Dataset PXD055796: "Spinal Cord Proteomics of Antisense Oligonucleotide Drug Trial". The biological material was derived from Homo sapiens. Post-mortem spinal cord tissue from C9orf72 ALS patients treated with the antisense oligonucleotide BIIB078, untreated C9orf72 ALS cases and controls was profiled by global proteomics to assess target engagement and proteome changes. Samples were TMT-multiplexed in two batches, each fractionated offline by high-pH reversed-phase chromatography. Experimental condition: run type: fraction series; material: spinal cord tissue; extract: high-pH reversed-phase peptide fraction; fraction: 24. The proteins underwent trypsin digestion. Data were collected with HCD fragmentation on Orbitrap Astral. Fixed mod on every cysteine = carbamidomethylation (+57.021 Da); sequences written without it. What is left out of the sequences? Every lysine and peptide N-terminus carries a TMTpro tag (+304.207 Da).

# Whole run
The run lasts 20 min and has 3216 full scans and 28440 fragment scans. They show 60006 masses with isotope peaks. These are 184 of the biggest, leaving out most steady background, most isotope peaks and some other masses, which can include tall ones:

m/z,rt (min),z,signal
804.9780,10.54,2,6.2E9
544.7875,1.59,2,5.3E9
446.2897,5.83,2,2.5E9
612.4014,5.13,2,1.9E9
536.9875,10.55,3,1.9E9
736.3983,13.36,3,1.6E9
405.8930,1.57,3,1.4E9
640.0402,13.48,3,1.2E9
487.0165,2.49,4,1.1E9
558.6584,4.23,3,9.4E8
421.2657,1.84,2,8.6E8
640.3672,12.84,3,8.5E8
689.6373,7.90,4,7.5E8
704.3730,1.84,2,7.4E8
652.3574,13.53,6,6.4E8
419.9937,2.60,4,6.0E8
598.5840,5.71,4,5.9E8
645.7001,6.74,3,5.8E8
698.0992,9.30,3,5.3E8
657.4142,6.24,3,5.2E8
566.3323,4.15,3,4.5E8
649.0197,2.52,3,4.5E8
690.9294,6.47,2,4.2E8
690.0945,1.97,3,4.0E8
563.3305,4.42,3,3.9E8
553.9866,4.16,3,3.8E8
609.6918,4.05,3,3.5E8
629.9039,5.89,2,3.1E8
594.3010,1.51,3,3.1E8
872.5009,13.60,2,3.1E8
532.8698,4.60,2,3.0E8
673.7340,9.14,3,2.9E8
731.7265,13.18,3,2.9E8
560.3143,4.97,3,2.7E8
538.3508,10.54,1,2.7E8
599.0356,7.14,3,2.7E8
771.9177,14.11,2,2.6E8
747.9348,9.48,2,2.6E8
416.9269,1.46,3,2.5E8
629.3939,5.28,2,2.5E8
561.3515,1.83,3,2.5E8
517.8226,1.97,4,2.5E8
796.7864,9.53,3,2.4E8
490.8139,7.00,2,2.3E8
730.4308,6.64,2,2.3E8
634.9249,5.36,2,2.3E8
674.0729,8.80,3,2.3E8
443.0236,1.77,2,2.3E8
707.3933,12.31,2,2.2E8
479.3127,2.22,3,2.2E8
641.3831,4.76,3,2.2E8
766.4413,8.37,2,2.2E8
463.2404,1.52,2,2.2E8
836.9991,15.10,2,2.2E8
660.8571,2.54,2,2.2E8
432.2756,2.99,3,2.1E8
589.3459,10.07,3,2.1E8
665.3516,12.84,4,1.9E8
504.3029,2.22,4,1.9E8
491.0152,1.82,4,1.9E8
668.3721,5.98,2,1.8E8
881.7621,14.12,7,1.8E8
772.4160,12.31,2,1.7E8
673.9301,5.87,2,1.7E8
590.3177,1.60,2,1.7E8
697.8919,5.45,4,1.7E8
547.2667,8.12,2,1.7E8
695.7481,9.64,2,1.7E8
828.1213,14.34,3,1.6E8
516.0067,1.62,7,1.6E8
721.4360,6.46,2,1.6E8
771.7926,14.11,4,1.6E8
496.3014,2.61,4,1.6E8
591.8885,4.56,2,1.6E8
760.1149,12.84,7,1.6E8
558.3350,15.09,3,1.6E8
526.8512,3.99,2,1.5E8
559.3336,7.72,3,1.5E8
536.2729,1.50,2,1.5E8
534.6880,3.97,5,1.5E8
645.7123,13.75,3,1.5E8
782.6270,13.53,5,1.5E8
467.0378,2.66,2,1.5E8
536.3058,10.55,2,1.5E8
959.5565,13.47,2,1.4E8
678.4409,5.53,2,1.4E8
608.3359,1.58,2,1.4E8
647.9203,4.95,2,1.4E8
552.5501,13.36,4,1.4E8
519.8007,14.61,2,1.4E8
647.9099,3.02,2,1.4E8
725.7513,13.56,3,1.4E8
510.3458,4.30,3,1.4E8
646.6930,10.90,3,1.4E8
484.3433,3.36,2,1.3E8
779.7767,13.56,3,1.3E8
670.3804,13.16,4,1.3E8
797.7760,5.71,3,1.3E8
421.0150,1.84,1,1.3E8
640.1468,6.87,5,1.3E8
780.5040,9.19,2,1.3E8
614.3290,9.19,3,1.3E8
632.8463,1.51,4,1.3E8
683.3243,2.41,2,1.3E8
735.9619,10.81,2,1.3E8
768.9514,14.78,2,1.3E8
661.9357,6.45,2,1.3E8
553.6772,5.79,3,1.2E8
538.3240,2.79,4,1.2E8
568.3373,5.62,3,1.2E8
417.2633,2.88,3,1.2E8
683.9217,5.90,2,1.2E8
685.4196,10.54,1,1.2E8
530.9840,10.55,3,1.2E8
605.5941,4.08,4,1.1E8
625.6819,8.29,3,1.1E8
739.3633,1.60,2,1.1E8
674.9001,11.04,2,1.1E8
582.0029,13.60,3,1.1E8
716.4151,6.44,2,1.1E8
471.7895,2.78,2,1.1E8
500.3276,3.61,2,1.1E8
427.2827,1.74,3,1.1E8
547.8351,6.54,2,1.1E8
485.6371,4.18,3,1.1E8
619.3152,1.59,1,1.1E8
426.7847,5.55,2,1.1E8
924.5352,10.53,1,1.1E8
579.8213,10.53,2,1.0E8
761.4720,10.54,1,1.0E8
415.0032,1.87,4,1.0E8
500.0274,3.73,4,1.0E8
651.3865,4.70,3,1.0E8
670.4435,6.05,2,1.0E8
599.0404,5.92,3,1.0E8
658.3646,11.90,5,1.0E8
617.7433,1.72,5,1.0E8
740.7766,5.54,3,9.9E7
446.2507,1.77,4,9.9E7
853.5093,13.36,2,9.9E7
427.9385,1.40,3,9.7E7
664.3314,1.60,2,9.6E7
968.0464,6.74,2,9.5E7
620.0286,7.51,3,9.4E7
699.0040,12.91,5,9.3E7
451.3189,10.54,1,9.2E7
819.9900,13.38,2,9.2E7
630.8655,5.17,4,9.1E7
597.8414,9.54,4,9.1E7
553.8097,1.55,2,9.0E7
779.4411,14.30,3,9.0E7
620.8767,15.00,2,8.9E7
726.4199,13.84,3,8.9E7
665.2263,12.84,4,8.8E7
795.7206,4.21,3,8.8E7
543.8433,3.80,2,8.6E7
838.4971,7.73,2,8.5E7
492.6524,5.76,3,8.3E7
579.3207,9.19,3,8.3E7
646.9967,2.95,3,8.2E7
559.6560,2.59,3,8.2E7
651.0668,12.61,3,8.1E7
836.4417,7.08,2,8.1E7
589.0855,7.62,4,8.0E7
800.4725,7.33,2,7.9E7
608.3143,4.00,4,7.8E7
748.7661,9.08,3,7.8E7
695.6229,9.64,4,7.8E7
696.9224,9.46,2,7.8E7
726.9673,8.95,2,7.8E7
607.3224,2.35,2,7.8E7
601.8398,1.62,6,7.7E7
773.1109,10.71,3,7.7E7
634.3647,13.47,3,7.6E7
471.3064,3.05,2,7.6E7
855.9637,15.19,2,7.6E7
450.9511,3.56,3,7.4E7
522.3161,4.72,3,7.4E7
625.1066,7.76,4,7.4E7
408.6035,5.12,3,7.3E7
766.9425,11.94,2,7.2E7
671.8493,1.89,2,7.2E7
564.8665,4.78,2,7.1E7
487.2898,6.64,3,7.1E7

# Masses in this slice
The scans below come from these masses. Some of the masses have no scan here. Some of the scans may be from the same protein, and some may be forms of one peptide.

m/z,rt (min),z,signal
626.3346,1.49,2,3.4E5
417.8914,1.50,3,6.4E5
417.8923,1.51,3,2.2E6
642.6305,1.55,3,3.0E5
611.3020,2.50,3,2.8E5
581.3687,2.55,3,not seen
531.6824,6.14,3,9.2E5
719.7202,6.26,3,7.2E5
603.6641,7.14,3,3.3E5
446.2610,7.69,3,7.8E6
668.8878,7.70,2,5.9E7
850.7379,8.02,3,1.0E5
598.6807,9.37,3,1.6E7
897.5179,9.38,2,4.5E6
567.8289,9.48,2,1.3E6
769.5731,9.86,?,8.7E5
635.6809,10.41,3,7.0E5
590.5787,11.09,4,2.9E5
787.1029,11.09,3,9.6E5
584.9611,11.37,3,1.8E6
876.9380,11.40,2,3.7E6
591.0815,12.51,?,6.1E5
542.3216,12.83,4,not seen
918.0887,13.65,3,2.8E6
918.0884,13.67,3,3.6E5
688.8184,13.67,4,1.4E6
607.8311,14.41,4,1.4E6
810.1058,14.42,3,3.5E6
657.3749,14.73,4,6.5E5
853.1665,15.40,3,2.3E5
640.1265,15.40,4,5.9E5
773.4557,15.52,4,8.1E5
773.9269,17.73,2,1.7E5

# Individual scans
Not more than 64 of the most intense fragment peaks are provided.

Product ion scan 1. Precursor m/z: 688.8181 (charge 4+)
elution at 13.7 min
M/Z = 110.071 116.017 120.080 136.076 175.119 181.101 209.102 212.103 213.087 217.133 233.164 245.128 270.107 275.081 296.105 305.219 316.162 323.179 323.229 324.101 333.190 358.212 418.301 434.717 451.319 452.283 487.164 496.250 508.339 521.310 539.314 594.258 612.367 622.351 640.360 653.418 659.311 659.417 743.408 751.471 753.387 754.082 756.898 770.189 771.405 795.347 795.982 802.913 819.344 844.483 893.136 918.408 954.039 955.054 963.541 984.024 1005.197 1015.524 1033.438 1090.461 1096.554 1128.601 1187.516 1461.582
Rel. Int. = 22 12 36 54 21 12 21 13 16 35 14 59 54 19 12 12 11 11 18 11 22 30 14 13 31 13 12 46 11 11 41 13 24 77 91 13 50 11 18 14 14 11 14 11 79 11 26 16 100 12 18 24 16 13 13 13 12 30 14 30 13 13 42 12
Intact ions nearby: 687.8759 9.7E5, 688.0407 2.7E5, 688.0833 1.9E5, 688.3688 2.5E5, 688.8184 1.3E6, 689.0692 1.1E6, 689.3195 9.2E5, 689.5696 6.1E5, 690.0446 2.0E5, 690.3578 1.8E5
Best hit: FSTMPFLYCNPGDVCYYASR, 99%
Protein: Collagen alpha-2(IV) chain (COL4A2, P08572)
Assignments: 120.08 = imm. F | 136.08 = imm. Y | 175.12 = y1 | 212.10 = int. NP | 245.13 = y2-NH3 | 270.11 = int. PGD | 275.08 = int. CN | 296.11 = int. YC-CO | 316.16 = y3-NH3 | 324.10 = int. YC | 333.19 = y3 | 358.21 = int. PFL | 452.28 = b1 | 487.16 = int. CYY | 496.25 = y4 | 539.31 = b2 | 594.26 = y10 2+ | 612.37 = a3 | 622.35 = b3-H2O | 640.36 = b3 | 659.31 = y5 | 743.41 = a4 | 753.39 = b4-H2O | 771.41 = b4 | 795.35 = int. PFLYCN | 819.34 = y6 | 918.41 = y7 | 1015.52 = b6 | 1033.44 = y8 | 1090.46 = y9 | 1128.60 = b7 | 1187.52 = y10 | 1461.58 = y12

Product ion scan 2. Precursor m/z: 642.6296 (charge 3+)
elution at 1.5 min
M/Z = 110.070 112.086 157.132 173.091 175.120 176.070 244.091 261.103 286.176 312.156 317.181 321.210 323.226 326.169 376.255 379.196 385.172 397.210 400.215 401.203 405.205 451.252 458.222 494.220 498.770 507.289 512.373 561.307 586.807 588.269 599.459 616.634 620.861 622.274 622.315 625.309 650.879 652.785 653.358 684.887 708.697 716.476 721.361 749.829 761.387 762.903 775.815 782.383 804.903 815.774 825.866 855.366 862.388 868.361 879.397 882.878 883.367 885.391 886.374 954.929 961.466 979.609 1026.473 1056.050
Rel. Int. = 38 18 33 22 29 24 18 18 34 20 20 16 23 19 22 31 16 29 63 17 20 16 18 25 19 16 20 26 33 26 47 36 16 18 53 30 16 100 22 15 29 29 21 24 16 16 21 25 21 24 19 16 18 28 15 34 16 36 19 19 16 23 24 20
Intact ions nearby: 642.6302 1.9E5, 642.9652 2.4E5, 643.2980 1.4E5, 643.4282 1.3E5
Best hit: AMDECTDEGGRPQR, 60%; or something else, 40%
Protein: Laminin subunit gamma-1 (LAMC1, P11047), if the peptide is right
Assignments: 112.09 = imm. R-NH3 | 175.12 = y1 | 244.09 = int. EGG | 376.26 = b1 | 400.22 = y7 2+ | 507.29 = b2 | 588.27 = y10 2+ | 622.32 = b3 | 652.79 = y11 2+ | 653.36 = y6-NH3 | 775.82 = y13 2+ | 782.38 = y7-NH3

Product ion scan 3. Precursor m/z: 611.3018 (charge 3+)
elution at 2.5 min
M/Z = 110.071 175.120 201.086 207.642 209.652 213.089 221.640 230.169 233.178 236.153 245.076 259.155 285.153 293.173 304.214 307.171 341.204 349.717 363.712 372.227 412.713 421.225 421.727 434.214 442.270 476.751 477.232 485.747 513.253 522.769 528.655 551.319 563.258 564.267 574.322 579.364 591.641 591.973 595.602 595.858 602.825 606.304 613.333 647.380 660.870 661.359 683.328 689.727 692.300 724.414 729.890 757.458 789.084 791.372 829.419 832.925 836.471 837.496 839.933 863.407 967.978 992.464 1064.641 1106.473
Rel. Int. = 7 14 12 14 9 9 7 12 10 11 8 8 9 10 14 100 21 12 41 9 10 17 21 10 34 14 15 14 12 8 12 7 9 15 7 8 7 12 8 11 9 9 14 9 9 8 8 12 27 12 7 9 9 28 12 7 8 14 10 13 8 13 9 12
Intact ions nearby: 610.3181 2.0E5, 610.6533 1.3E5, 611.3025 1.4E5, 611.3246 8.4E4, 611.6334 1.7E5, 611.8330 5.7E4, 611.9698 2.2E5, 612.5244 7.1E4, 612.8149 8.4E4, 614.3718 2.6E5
Best hit: HGNLDEAVEECVR, 99%
Protein: E3 ubiquitin-protein ligase RNF31 (RNF31, Q96EP0)
Assignments: 110.07 = imm. H | 175.12 = y1 | 201.09 = int. EA | 221.64 = b1 2+ | 245.08 = int. DE | 285.15 = int. GNL | 307.17 = b3 2+ | 363.71 = b4 2+ | 412.71 = b5-NH3 2+ | 421.23 = b5 2+ | 434.21 = y3 | 442.27 = b1 | 477.23 = b6-NH3 2+ | 485.75 = b6 2+ | 563.26 = y4 | 613.33 = b3 | 692.30 = y5 | 791.37 = y6 | 1106.47 = y9

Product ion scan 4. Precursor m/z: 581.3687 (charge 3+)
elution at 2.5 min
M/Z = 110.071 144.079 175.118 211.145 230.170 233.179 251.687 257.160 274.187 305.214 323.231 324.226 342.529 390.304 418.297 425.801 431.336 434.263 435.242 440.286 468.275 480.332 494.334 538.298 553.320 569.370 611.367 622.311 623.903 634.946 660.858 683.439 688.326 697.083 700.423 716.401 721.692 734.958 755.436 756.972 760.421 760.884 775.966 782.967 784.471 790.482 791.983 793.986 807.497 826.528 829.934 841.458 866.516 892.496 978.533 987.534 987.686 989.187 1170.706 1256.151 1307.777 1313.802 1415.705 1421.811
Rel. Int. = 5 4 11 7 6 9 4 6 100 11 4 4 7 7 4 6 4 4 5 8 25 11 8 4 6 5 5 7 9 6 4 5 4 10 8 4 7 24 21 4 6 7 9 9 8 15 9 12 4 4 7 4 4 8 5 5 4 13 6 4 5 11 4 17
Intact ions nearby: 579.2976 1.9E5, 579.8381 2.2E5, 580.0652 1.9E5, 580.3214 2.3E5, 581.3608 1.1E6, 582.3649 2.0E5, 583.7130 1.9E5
Best hit: IKHPIVGDVR, 95%
Protein: 5-phosphohydroxy-L-lysine phospho-lyase (PHYKPL, Q8IUZ5)
Assignments: 110.07 = imm. H | 175.12 = y1 | 257.16 = y2-NH3 | 274.19 = y2 | 305.21 = cleaved tag | 390.30 = a1 | 418.30 = b1 | 425.80 = b2 2+ | 494.33 = b3 2+ | 734.96 = b8 2+ | 755.44 = y7 | 892.50 = y8 | 1307.78 = y9-NH3

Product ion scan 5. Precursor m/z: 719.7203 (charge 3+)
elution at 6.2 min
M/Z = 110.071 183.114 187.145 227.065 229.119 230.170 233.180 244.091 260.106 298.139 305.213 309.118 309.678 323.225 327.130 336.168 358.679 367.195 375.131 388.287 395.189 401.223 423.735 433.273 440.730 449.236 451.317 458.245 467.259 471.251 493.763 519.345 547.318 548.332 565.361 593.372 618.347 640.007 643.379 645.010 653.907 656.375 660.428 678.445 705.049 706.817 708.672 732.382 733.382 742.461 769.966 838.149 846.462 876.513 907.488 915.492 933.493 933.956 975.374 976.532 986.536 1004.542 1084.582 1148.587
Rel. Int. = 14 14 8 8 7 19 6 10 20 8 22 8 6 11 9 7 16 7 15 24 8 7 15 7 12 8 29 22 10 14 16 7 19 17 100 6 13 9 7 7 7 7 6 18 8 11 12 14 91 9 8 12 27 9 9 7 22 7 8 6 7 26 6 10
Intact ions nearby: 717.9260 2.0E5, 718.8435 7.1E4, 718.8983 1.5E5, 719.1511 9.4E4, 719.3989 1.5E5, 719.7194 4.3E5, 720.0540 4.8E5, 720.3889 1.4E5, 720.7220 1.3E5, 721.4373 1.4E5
Best hit: QNADISAMQDTINK, 99%
Protein: Neurofilament light polypeptide (NEFL, P07196)
Assignments: 229.12 = int. DI | 244.09 = int. QD | 260.11 = int. MQ | 305.21 = cleaved tag | 375.13 = int. MQD | 433.27 = b1 | 451.32 = y1 | 547.32 = b2 | 548.33 = y2-NH3 | 565.36 = y2 | 618.35 = b3 | 678.45 = y3 | 733.38 = b4 | 846.46 = b5 | 876.51 = y5-H2O | 915.49 = b6-H2O | 933.49 = b6 | 976.53 = a7 | 986.54 = b7-H2O | 1004.54 = b7

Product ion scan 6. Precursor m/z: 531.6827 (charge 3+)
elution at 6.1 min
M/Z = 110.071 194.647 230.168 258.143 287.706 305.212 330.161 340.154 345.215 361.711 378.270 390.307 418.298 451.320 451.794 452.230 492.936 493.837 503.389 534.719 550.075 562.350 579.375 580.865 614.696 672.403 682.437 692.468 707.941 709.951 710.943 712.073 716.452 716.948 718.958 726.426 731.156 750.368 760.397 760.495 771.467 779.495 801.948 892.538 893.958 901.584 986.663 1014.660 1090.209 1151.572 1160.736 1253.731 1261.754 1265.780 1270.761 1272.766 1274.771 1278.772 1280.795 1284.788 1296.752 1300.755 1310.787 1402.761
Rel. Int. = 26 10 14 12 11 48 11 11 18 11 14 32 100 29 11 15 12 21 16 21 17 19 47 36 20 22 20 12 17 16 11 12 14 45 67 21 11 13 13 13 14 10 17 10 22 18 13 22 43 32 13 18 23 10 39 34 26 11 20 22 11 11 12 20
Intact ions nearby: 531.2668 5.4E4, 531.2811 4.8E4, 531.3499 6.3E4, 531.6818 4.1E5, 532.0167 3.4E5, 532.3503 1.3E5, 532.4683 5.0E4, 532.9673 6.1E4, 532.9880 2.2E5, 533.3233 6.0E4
Best hit: IRDVLIQK, 99%
Protein: Protein IMPACT (IMPACT, Q9P2X3)
Assignments: 287.71 = b2 2+ | 305.21 = cleaved tag | 345.22 = b3 2+ | 390.31 = a1 | 418.30 = b1 | 451.32 = y1 | 562.35 = y2-NH3 | 579.38 = y2 | 672.40 = b3-NH3 | 692.47 = y3 | 771.47 = b4-NH3 | 901.58 = b5 | 986.66 = a6 | 1014.66 = b6

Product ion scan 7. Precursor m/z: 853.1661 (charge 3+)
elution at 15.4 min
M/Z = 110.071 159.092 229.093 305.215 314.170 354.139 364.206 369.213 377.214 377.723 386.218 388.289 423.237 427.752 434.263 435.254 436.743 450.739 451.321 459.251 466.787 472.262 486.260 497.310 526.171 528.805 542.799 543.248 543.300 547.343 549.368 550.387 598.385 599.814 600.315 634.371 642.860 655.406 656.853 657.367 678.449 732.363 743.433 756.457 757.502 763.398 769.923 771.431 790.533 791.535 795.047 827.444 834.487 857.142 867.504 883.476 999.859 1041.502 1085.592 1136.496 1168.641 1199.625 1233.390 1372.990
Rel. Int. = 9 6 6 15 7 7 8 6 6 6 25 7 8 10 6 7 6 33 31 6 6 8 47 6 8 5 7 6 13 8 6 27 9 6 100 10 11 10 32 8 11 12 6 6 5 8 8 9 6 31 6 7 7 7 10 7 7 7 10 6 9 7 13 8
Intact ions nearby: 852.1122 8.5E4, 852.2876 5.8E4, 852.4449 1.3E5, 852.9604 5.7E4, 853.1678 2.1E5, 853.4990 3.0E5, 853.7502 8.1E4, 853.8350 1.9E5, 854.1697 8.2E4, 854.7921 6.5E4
Best hit: EISHEAIDLINNLLQVK, 99%
Protein: Serine/threonine-protein kinase D1 (PRKD1, Q15139)
Assignments: 110.07 = imm. H | 229.09 = int. NN | 305.22 = cleaved tag | 314.17 = int. EAI | 354.14 = int. SHE | 377.21 = b4-H2O 2+ | 386.22 = b4 2+ | 434.26 = b1 | 450.74 = b5 2+ | 451.32 = y1 | 486.26 = b6 2+ | 542.80 = b7 2+ | 547.34 = b2 | 550.39 = y2 | 600.32 = b8 2+ | 634.37 = b3 | 656.85 = b9 2+ | 678.45 = y3 | 743.43 = a4 | 771.43 = b4 | 791.54 = y4 | 827.44 = b12 2+ | 1199.63 = b8

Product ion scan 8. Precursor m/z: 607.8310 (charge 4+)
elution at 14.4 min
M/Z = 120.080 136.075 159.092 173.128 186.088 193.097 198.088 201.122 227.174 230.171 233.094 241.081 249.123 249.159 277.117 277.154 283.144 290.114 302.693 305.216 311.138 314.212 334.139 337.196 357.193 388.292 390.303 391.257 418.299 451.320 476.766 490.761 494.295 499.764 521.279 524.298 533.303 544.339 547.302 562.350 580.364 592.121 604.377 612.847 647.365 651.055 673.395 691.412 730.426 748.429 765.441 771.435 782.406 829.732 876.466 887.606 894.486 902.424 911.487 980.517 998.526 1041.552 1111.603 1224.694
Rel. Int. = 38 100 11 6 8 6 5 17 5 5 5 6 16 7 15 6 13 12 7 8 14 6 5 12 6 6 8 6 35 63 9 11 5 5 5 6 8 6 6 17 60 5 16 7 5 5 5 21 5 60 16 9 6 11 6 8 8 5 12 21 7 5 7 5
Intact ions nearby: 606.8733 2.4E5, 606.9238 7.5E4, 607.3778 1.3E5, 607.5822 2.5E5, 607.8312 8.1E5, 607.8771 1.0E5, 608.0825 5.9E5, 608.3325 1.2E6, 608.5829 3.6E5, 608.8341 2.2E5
Best hit: LWSGYSLLYFEGQEK, 99%
Protein: Collagen alpha-2(IV) chain (COL4A2, P08572)
Assignments: 120.08 = imm. F | 136.08 = imm. Y | 159.09 = imm. W | 173.13 = int. SL-CO | 186.09 = int. GQ | 201.12 = int. SL | 227.17 = int. LL | 249.12 = int. FE-CO | 249.16 = int. LY-CO | 277.12 = int. FE | 277.15 = int. LY | 283.14 = int. YF-CO | 305.22 = cleaved tag | 311.14 = int. YF | 334.14 = int. FEG | 390.30 = a1 | 418.30 = b1 | 451.32 = y1 | 521.28 = y6 2+ | 562.35 = y2-H2O | 580.36 = y2 | 604.38 = b2 | 673.40 = b3-H2O | 691.41 = b3 | 730.43 = b4-H2O | 748.43 = b4 | 765.44 = y4 | 876.47 = y5-H2O | 894.49 = y5 | 911.49 = b5 | 980.52 = b6-H2O | 998.53 = b6 | 1041.55 = y6 | 1111.60 = b7 | 1224.69 = b8

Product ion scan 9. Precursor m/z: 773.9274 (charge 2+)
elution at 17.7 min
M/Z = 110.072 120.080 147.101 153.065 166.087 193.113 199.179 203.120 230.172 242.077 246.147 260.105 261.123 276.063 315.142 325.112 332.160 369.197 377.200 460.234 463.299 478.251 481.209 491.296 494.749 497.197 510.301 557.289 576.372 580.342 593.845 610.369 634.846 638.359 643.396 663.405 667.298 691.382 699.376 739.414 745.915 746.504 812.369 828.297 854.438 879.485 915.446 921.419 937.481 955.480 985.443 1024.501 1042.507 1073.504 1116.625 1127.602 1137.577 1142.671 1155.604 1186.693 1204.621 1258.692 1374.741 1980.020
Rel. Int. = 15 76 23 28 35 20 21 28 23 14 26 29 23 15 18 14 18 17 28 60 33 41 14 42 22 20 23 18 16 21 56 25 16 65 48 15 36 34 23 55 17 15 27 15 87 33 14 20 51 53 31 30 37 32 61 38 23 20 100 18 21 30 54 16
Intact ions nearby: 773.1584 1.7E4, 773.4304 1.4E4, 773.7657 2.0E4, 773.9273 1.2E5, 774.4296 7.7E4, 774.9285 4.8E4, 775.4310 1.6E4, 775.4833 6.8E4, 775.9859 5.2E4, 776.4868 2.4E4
Best hit: WFTDTSIILF, 99%
Protein: Guanine nucleotide-binding protein G(i) subunit alpha-2 (GNAI2, P04899) (or a close relative)
Assignments: 120.08 = imm. F | 166.09 = y1 | 463.30 = a1 | 491.30 = b1 | 610.37 = a2 | 638.36 = b2 | 739.41 = b3 | 854.44 = b4 | 937.48 = b5-H2O | 955.48 = b5 | 1024.50 = b6-H2O | 1042.51 = b6 | 1127.60 = a7 | 1137.58 = b7-H2O | 1155.60 = b7

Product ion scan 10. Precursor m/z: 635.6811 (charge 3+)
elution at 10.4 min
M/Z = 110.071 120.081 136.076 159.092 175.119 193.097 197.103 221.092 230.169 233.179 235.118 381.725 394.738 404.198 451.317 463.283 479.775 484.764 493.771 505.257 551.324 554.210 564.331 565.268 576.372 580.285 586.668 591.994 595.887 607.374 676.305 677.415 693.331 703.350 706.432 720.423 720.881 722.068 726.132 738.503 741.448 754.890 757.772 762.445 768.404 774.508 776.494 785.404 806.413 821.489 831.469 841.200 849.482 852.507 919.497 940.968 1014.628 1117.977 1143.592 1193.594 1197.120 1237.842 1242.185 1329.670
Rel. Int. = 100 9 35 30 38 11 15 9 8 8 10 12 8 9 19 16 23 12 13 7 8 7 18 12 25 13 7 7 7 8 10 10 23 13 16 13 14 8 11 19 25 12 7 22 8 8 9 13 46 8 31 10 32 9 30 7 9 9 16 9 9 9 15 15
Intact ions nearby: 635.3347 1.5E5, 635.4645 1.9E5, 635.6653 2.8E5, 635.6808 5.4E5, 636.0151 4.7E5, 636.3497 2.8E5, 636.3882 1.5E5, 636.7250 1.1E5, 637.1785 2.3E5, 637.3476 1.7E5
Best hit: SALWSHLIQFQDR, 99%
Protein: DENN domain-containing protein 5B (DENND5B, Q6ZUT9)
Assignments: 110.07 = imm. H | 120.08 = imm. F | 159.09 = imm. W | 175.12 = y1 | 463.28 = b2 | 484.76 = b6-H2O 2+ | 493.77 = b6 2+ | 565.27 = y4 | 576.37 = b3 | 676.31 = y5-NH3 | 693.33 = y5 | 762.45 = b4 | 806.41 = y6 | 821.49 = a5 | 831.47 = b5-H2O | 849.48 = b5 | 919.50 = y7 | 1143.59 = y9 | 1329.67 = y10

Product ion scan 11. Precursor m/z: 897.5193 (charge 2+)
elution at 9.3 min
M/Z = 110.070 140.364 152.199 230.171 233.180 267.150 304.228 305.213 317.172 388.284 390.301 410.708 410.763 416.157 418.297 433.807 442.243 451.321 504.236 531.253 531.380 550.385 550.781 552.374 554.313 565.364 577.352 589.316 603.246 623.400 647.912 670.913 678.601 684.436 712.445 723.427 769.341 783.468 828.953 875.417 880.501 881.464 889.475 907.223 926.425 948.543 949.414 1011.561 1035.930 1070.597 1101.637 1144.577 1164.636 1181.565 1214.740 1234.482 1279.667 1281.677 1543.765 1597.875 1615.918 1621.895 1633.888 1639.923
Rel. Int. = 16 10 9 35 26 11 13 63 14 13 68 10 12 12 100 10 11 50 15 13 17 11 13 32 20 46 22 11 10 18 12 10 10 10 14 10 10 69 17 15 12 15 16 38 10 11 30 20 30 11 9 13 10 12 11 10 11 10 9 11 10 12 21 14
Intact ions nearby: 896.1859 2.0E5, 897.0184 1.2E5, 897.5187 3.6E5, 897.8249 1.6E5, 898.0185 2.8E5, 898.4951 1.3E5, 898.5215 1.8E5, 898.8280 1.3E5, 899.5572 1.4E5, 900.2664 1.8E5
Best hit: IFFAGTETATK, 99%
Protein: Amine oxidase [flavin-containing] A (MAOA, P21397)
Assignments: 305.21 = cleaved tag | 390.30 = a1 | 418.30 = b1 | 451.32 = y1 | 552.37 = y2 | 565.36 = b2 | 623.40 = y3 | 684.44 = a3 | 712.45 = b3 | 783.47 = b4 | 1011.56 = y7 | 1070.60 = b7

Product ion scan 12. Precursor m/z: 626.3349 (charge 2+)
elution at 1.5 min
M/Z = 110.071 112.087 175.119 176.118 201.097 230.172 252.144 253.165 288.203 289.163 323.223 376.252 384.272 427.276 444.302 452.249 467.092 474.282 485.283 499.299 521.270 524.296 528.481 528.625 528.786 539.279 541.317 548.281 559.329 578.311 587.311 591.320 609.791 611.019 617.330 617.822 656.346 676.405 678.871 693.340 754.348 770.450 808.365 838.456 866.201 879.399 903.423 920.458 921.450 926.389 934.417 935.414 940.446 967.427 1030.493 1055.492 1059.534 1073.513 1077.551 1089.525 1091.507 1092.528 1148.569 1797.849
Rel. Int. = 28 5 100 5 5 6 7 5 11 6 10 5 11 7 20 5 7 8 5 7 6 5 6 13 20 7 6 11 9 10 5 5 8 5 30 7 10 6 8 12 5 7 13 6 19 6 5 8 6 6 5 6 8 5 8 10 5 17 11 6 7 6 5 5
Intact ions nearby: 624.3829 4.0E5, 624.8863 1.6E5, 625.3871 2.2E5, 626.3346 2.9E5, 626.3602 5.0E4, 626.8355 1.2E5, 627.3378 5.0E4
Best hit: ASDDDLRR, 98%
Protein: Myotubularin (MTM1, Q13496)
Assignments: 112.09 = imm. R-NH3 | 175.12 = y1 | 376.25 = b1 | 427.28 = y3-NH3 | 444.30 = y3 | 539.28 = b7 2+ | 541.32 = y4-H2O | 559.33 = y4 | 578.31 = b3 | 617.33 = precursor-H2O 2+ | 617.82 = precursor-NH3 2+ | 656.35 = y5-H2O | 693.34 = b4 | 808.37 = b5 | 921.45 = b6 | 1059.53 = b7-H2O | 1077.55 = b7

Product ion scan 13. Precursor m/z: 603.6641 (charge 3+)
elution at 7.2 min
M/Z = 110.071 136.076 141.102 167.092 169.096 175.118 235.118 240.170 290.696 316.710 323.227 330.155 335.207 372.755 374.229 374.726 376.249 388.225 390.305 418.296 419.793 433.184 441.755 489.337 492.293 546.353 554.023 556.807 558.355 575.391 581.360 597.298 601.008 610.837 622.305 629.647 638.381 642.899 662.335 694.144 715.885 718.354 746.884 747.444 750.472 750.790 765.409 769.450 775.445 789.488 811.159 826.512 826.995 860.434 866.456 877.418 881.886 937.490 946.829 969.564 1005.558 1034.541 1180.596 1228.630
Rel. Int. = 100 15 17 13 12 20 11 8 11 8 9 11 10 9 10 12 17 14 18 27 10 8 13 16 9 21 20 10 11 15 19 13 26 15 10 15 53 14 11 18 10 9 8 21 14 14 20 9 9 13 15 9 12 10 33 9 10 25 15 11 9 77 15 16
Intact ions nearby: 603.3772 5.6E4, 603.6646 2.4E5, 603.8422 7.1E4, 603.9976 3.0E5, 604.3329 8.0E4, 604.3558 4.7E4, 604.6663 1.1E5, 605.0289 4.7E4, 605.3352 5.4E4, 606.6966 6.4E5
Best hit: LYGHPATCLAVFR, 99%
Protein: General transcription factor IIH subunit 4 (GTF2H4, Q92759)
Assignments: 110.07 = imm. H | 136.08 = imm. Y | 141.10 = int. PA-CO | 169.10 = int. PA | 175.12 = y1 | 235.12 = int. HP | 388.23 = b4 2+ | 390.31 = a1 | 418.30 = b1 | 492.29 = y4 | 581.36 = b2 | 638.38 = b3 | 747.44 = a4 | 765.41 = y6 | 775.45 = b4 | 866.46 = y7 | 937.49 = y8 | 1034.54 = y9 | 1228.63 = y11

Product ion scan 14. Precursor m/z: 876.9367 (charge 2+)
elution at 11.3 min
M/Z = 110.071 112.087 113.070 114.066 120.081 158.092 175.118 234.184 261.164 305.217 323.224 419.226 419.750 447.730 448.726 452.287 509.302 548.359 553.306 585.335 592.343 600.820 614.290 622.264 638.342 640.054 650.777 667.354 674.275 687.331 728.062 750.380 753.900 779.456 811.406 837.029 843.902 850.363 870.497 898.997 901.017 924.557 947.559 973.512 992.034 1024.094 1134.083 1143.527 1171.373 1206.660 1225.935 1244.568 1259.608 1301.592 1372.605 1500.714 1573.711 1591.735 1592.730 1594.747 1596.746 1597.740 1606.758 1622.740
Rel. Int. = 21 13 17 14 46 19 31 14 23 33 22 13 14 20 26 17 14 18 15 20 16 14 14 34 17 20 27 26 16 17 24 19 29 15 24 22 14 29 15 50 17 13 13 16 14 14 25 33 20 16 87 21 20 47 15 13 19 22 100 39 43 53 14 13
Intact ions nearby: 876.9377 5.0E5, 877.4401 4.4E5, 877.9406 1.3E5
Best hit: FGTFLFNCESAR, 99%
Protein: Myotubularin (MTM1, Q13496)
Assignments: 112.09 = imm. R-NH3 | 120.08 = imm. F | 158.09 = y1-NH3 | 175.12 = y1 | 452.29 = b1 | 509.30 = b2 | 592.34 = b3-H2O | 622.26 = y5 | 870.50 = b5 | 1143.53 = y9 | 1244.57 = y10 | 1301.59 = y11

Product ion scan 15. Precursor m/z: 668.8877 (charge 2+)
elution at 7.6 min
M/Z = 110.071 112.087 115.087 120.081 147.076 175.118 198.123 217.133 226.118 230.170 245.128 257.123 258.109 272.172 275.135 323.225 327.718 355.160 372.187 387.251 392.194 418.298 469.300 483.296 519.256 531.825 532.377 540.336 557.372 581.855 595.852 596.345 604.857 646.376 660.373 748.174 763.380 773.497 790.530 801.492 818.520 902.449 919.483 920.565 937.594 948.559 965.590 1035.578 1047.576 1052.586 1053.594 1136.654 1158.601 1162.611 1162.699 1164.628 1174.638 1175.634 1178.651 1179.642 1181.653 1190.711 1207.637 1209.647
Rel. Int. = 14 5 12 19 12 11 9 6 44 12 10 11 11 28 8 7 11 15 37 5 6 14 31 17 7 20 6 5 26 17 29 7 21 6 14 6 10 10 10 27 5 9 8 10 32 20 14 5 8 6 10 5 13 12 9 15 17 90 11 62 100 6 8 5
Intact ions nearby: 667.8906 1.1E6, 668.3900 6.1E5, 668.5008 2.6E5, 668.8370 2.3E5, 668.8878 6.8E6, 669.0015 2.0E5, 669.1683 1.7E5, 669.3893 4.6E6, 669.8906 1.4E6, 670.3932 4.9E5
Best hit: IRPFFPQQ, 99%
Protein: Fibrinogen beta chain (FGB, P02675)
Assignments: 112.09 = imm. R-NH3 | 120.08 = imm. F | 147.08 = y1 | 257.12 = y2-H2O | 258.11 = y2-NH3 | 275.14 = y2 | 355.16 = y3-NH3 | 372.19 = y3 | 392.19 = int. PFF | 418.30 = b1 | 483.30 = b5 2+ | 519.26 = y4 | 531.83 = b6 2+ | 557.37 = b2-NH3 | 595.85 = b7 2+ | 660.37 = precursor-NH3 2+ | 763.38 = y6 | 790.53 = a4 | 801.49 = b4-NH3 | 818.52 = b4 | 902.45 = y7-NH3 | 919.48 = y7 | 937.59 = a5 | 948.56 = b5-NH3 | 965.59 = b5 | 1162.70 = a7 | 1190.71 = b7

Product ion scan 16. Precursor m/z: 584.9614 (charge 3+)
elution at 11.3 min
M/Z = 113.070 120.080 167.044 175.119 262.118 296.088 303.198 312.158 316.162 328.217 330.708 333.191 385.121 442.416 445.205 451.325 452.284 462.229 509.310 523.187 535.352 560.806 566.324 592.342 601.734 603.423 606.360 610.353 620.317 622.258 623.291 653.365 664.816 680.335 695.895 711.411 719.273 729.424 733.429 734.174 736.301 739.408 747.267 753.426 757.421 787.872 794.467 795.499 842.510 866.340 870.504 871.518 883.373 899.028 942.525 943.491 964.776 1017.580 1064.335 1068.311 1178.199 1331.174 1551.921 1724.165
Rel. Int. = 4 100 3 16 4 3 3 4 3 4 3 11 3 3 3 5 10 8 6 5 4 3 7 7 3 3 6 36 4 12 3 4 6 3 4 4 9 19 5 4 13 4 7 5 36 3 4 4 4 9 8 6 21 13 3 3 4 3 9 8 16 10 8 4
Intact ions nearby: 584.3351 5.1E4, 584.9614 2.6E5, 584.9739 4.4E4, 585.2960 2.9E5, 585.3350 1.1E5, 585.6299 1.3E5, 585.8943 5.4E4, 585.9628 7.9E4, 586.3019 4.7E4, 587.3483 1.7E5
The same neutral mass as scan 14, in a different charge state and at about the same time. The peaks in common include that scan's b1, b2, b5, y1 and y5.
Best hit: FGTFLFNCESAR, 99%
Protein: Myotubularin (MTM1, Q13496)
Assignments: 120.08 = imm. F | 175.12 = y1 | 262.12 = int. FN | 316.16 = y3-NH3 | 333.19 = y3 | 445.21 = y4-NH3 | 452.28 = b1 | 462.23 = y4 | 509.31 = b2 | 592.34 = b3-H2O | 610.35 = b3 | 622.26 = y5 | 719.27 = y6-NH3 | 729.42 = a4 | 736.30 = y6 | 739.41 = b4-H2O | 757.42 = b4 | 842.51 = a5 | 866.34 = y7-NH3 | 870.50 = b5 | 883.37 = y7 | 1017.58 = b6

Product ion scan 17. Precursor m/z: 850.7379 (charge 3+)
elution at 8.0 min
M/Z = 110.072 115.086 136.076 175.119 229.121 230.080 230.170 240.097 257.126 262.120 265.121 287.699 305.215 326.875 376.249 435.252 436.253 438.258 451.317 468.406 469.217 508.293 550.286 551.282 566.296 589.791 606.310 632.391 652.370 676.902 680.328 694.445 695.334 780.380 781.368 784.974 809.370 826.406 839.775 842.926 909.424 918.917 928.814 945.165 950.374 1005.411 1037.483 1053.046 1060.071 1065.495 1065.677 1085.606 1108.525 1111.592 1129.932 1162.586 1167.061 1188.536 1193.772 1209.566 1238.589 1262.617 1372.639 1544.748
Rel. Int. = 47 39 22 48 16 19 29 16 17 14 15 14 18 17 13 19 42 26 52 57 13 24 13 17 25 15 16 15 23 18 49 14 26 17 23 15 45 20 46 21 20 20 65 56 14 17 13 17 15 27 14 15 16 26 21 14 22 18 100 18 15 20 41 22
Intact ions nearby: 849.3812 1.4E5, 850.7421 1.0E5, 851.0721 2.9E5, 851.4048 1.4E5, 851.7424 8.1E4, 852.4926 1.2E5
Best hit: MDEEQQIYTEQGVEEYVR, 99%
Protein: Cytosolic 5'-nucleotidase 1A (NT5C1A, Q9BXI3)
Assignments: 136.08 = imm. Y | 175.12 = y1 | 305.22 = cleaved tag | 436.25 = b1 | 551.28 = b2 | 566.30 = y4 | 680.33 = b3 | 695.33 = y5 | 781.37 = a4 | 809.37 = b4 | 1037.48 = a6 | 1065.50 = b6 | 1108.53 = y9 | 1209.57 = y10 | 1372.64 = y11

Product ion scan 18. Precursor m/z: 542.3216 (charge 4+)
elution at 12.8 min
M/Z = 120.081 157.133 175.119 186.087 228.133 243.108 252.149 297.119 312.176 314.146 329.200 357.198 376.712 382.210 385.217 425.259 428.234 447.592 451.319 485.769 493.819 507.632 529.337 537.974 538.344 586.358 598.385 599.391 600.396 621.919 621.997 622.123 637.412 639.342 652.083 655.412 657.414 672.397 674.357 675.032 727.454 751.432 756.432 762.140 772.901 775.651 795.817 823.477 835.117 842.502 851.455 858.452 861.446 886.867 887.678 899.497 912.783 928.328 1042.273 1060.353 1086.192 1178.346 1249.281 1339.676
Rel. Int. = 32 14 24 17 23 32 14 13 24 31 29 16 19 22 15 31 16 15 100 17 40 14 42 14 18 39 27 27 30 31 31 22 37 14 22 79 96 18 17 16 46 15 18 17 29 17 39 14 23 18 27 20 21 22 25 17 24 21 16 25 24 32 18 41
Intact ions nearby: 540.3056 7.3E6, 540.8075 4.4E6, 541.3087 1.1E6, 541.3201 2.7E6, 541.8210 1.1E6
Best hit: RDLIALANTAGEVLLHR, 99%
Protein: Anaphase-promoting complex subunit 4 (ANAPC4, Q9UJX5)
Assignments: 175.12 = y1 | 312.18 = y2 | 425.26 = y3 | 493.82 = b6 2+ | 529.34 = b7 2+ | 538.34 = y4 | 586.36 = b8 2+ | 637.41 = y5 | 672.40 = b10 2+ | 756.43 = b12-H2O 2+ | 823.48 = y7

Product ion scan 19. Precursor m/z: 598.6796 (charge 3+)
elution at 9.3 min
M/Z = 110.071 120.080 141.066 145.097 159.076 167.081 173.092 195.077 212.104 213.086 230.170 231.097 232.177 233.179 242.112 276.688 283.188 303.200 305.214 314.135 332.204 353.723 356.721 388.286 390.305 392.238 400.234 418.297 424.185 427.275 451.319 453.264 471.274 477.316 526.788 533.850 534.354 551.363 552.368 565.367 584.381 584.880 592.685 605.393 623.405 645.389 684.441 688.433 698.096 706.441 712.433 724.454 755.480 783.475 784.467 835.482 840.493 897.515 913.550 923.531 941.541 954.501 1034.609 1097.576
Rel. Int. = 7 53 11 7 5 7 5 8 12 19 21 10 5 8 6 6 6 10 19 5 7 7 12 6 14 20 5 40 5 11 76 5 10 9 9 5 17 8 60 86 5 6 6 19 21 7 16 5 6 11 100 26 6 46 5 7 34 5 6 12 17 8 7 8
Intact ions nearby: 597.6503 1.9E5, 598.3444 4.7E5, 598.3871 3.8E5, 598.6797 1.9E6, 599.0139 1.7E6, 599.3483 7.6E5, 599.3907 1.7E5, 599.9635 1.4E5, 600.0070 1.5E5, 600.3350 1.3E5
Same neutral mass as scan 11, in a different charge state and at about the same time. The peaks in common include scan 11's b1, b2, b3, b4, y1, y2 and y3.
Best hit: IFFAGTETATK, 99%
Protein: Amine oxidase [flavin-containing] A (MAOA, P21397)
Assignments: 120.08 = imm. F | 141.07 = int. GT-H2O | 145.10 = int. TA-CO | 159.08 = int. GT | 173.09 = int. TA | 213.09 = int. TE-H2O | 231.10 = int. TE | 276.69 = y2 2+ | 303.20 = y3-H2O 2+ | 305.21 = cleaved tag | 353.72 = y4-H2O 2+ | 390.31 = a1 | 418.30 = b1 | 451.32 = y1 | 534.35 = y2-H2O | 552.37 = y2 | 565.37 = b2 | 605.39 = y3-H2O | 623.41 = y3 | 684.44 = a3 | 706.44 = y4-H2O | 712.43 = b3 | 724.45 = y4 | 755.48 = a4 | 783.48 = b4 | 835.48 = y5-H2O | 840.49 = b5 | 897.52 = precursor 2+ | 913.55 = a6 | 923.53 = b6-H2O | 941.54 = b6

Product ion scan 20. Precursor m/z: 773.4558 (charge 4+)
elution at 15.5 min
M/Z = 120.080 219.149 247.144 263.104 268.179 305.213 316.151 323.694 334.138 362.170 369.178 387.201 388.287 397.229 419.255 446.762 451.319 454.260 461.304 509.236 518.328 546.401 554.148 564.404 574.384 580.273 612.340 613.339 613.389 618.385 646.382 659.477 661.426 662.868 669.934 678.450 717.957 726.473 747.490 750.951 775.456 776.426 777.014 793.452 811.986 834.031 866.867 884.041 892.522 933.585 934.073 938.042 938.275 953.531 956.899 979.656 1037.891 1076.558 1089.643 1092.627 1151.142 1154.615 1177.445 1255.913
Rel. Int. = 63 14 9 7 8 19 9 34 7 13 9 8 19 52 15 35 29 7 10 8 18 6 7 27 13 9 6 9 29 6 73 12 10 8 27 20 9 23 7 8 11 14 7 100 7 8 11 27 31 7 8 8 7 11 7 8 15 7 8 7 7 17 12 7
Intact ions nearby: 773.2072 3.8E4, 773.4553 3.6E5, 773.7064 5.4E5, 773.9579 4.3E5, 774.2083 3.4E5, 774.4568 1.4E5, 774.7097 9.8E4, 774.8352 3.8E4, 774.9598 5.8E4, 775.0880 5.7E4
Best hit: NVQFVFDAVTDVIIKN[Deamidated]NLK, 95%
Protein: Guanine nucleotide-binding protein G(i) subunit alpha-2 (GNAI2, P04899) (or a close relative)
Assignments: 120.08 = imm. F | 219.15 = int. FV-CO | 247.14 = int. FV | 263.10 = int. FD | 305.21 = cleaved tag | 316.15 = int. VTD | 334.14 = int. FDA | 362.17 = int. VFD | 419.26 = b1 | 451.32 = y1 | 509.24 = int. FVFD | 518.33 = b2 | 564.40 = y2 | 613.39 = y5 2+ | 618.39 = a3 | 646.38 = b3 | 659.48 = int. IIK | 661.43 = y3-NH3 | 669.93 = y6 2+ | 678.45 = y3 | 717.96 = y7-NH3 2+ | 726.47 = y7 2+ | 776.43 = b4-NH3 | 793.45 = b4 | 884.04 = y10 2+ | 892.52 = b5 | 933.59 = y11 2+ | 1154.62 = b7

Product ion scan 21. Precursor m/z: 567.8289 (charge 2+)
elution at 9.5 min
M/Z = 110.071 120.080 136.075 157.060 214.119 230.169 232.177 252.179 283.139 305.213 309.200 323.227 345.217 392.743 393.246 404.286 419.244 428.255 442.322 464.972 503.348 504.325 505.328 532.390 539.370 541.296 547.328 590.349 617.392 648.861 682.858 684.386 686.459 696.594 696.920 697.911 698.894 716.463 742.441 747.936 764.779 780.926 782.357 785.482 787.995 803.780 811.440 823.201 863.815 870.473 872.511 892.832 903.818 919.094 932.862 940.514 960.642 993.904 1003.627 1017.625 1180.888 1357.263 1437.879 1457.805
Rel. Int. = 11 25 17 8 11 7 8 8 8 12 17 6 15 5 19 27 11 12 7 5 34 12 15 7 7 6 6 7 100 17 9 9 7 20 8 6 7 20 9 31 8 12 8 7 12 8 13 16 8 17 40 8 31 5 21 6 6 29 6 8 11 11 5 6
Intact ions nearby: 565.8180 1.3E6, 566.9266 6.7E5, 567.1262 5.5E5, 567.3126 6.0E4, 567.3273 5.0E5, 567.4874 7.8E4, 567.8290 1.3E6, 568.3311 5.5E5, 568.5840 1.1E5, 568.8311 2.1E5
Best hit: no peptide assigned

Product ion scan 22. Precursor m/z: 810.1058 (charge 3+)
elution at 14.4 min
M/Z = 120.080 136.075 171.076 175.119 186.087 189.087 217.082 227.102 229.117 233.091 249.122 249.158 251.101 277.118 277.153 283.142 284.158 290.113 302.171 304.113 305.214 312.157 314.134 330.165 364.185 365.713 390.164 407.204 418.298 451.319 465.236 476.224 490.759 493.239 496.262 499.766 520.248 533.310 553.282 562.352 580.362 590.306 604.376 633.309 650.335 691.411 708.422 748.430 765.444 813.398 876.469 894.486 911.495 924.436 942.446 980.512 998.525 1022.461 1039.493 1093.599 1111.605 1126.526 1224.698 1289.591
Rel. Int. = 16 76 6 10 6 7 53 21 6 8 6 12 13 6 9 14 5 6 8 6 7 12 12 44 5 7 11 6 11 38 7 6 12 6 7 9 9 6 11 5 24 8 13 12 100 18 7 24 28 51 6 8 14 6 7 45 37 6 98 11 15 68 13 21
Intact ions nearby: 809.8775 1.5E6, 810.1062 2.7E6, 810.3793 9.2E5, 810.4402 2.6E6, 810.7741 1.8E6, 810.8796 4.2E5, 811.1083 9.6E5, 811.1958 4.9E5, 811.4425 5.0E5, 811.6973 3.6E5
The same neutral mass as scan 8, at another charge and at about the same time. Recurring here: that scan's b5, b6, b7, b8, y1, y2, y4 and y5.
Best hit: LWSGYSLLYFEGQEK, 99%
Protein: Collagen alpha-2(IV) chain (COL4A2, P08572)
Assignments: 120.08 = imm. F | 136.08 = imm. Y | 305.21 = cleaved tag | 364.19 = int. YSL | 418.30 = b1 | 451.32 = y1 | 562.35 = y2-H2O | 580.36 = y2 | 604.38 = b2 | 691.41 = b3 | 708.42 = y3 | 748.43 = b4 | 765.44 = y4 | 876.47 = y5-H2O | 894.49 = y5 | 911.50 = b5 | 980.51 = b6-H2O | 998.53 = b6 | 1093.60 = b7-H2O | 1111.61 = b7 | 1224.70 = b8

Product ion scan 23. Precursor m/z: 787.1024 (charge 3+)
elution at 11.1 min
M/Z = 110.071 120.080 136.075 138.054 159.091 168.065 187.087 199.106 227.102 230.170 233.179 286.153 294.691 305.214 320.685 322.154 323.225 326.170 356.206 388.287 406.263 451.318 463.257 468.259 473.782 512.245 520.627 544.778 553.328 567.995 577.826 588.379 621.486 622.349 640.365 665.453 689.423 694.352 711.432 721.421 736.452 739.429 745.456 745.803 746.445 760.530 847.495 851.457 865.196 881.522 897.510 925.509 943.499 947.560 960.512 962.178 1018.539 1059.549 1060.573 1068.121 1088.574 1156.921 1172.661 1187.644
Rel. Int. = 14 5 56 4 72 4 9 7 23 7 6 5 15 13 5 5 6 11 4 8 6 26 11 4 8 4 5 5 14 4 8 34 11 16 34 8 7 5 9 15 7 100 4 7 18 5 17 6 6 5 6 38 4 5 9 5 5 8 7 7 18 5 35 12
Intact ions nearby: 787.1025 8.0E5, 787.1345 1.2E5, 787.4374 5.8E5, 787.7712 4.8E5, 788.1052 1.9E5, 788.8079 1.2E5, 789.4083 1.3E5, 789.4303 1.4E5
Best hit: TFSVWYVPEVTGTHK, 99%
Protein: Filamin-A (FLNA, P21333)
Assignments: 110.07 = imm. H | 120.08 = imm. F | 136.08 = imm. Y | 159.09 = imm. W | 199.11 = int. PE-CO | 227.10 = int. PE | 286.15 = int. VW | 294.69 = y2 2+ | 305.21 = cleaved tag | 326.17 = int. VPE | 406.26 = b1 | 451.32 = y1 | 473.78 = y6 2+ | 553.33 = b2 | 577.83 = y8-H2O 2+ | 588.38 = y2 | 622.35 = b3-H2O | 640.37 = b3 | 689.42 = y3 | 711.43 = a4 | 721.42 = b4-H2O | 739.43 = b4 | 746.45 = y4 | 847.50 = y5 | 851.46 = y12-H2O 2+ | 897.51 = a5 | 925.51 = b5 | 1060.57 = a6 | 1088.57 = b6 | 1172.66 = y8 | 1187.64 = b7

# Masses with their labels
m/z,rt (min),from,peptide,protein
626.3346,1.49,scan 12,ASDDDLRR,MTM1
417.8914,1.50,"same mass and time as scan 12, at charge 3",ASDDDLRR,MTM1
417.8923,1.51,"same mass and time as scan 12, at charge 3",ASDDDLRR,MTM1
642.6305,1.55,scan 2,AMDECTDEGGRPQR (uncertain),"LAMC1, if the peptide is right"
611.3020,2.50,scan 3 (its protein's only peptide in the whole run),HGNLDEAVEECVR,RNF31 (rests on one peptide)
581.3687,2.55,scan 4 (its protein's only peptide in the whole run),IKHPIVGDVR,PHYKPL (rests on one peptide)
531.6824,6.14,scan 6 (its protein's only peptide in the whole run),IRDVLIQK,IMPACT (rests on one peptide)
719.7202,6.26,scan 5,QNADISAMQDTINK,NEFL
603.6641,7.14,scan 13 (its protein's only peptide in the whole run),LYGHPATCLAVFR,GTF2H4 (rests on one peptide)
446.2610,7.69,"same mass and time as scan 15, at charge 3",IRPFFPQQ,FGB
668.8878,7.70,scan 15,IRPFFPQQ,FGB
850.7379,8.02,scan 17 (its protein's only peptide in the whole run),MDEEQQIYTEQGVEEYVR,NT5C1A (rests on one peptide)
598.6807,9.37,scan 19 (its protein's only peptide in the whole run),IFFAGTETATK,MAOA (rests on one peptide)
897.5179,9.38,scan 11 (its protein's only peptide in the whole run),IFFAGTETATK,MAOA (rests on one peptide)
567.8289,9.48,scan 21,no label,-
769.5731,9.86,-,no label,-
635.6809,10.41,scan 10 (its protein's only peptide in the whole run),SALWSHLIQFQDR,DENND5B (rests on one peptide)
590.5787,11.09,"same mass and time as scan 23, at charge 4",TFSVWYVPEVTGTHK,FLNA
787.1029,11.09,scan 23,TFSVWYVPEVTGTHK,FLNA
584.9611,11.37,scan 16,FGTFLFNCESAR,MTM1
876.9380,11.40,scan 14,FGTFLFNCESAR,MTM1
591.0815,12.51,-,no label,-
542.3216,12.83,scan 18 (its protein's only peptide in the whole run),RDLIALANTAGEVLLHR,ANAPC4 (rests on one peptide)
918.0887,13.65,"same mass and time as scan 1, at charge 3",FSTMPFLYCNPGDVCYYASR,COL4A2
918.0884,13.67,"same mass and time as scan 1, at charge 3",FSTMPFLYCNPGDVCYYASR,COL4A2
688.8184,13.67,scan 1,FSTMPFLYCNPGDVCYYASR,COL4A2
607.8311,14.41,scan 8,LWSGYSLLYFEGQEK,COL4A2
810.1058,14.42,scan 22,LWSGYSLLYFEGQEK,COL4A2
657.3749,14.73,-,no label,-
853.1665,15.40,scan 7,EISHEAIDLINNLLQVK,PRKD1
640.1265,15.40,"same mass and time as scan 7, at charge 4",EISHEAIDLINNLLQVK,PRKD1
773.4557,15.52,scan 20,NVQFVFDAVTDVIIKN[Deamidated]NLK,GNAI2 (or a close relative)
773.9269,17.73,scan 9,WFTDTSIILF,GNAI2 (or a close relative)

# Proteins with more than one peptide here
- Scans 1, 8 and 22: 2 peptides of Collagen alpha-2(IV) chain (COL4A2, P08572). These scans cover residues 1511-1525 and 1541-1560 of its 1712 residues.
- Scans 9 and 20: 2 peptides of Guanine nucleotide-binding protein G(i) subunit alpha-2 (GNAI2, P04899). These scans cover residues 259-268 and 332-350 of its 355 residues. Each could also come from a close relative.
- Scans 12, 14 and 16: 2 peptides of Myotubularin (MTM1, Q13496). These scans cover residues 208-215 and 475-486 of its 603 residues.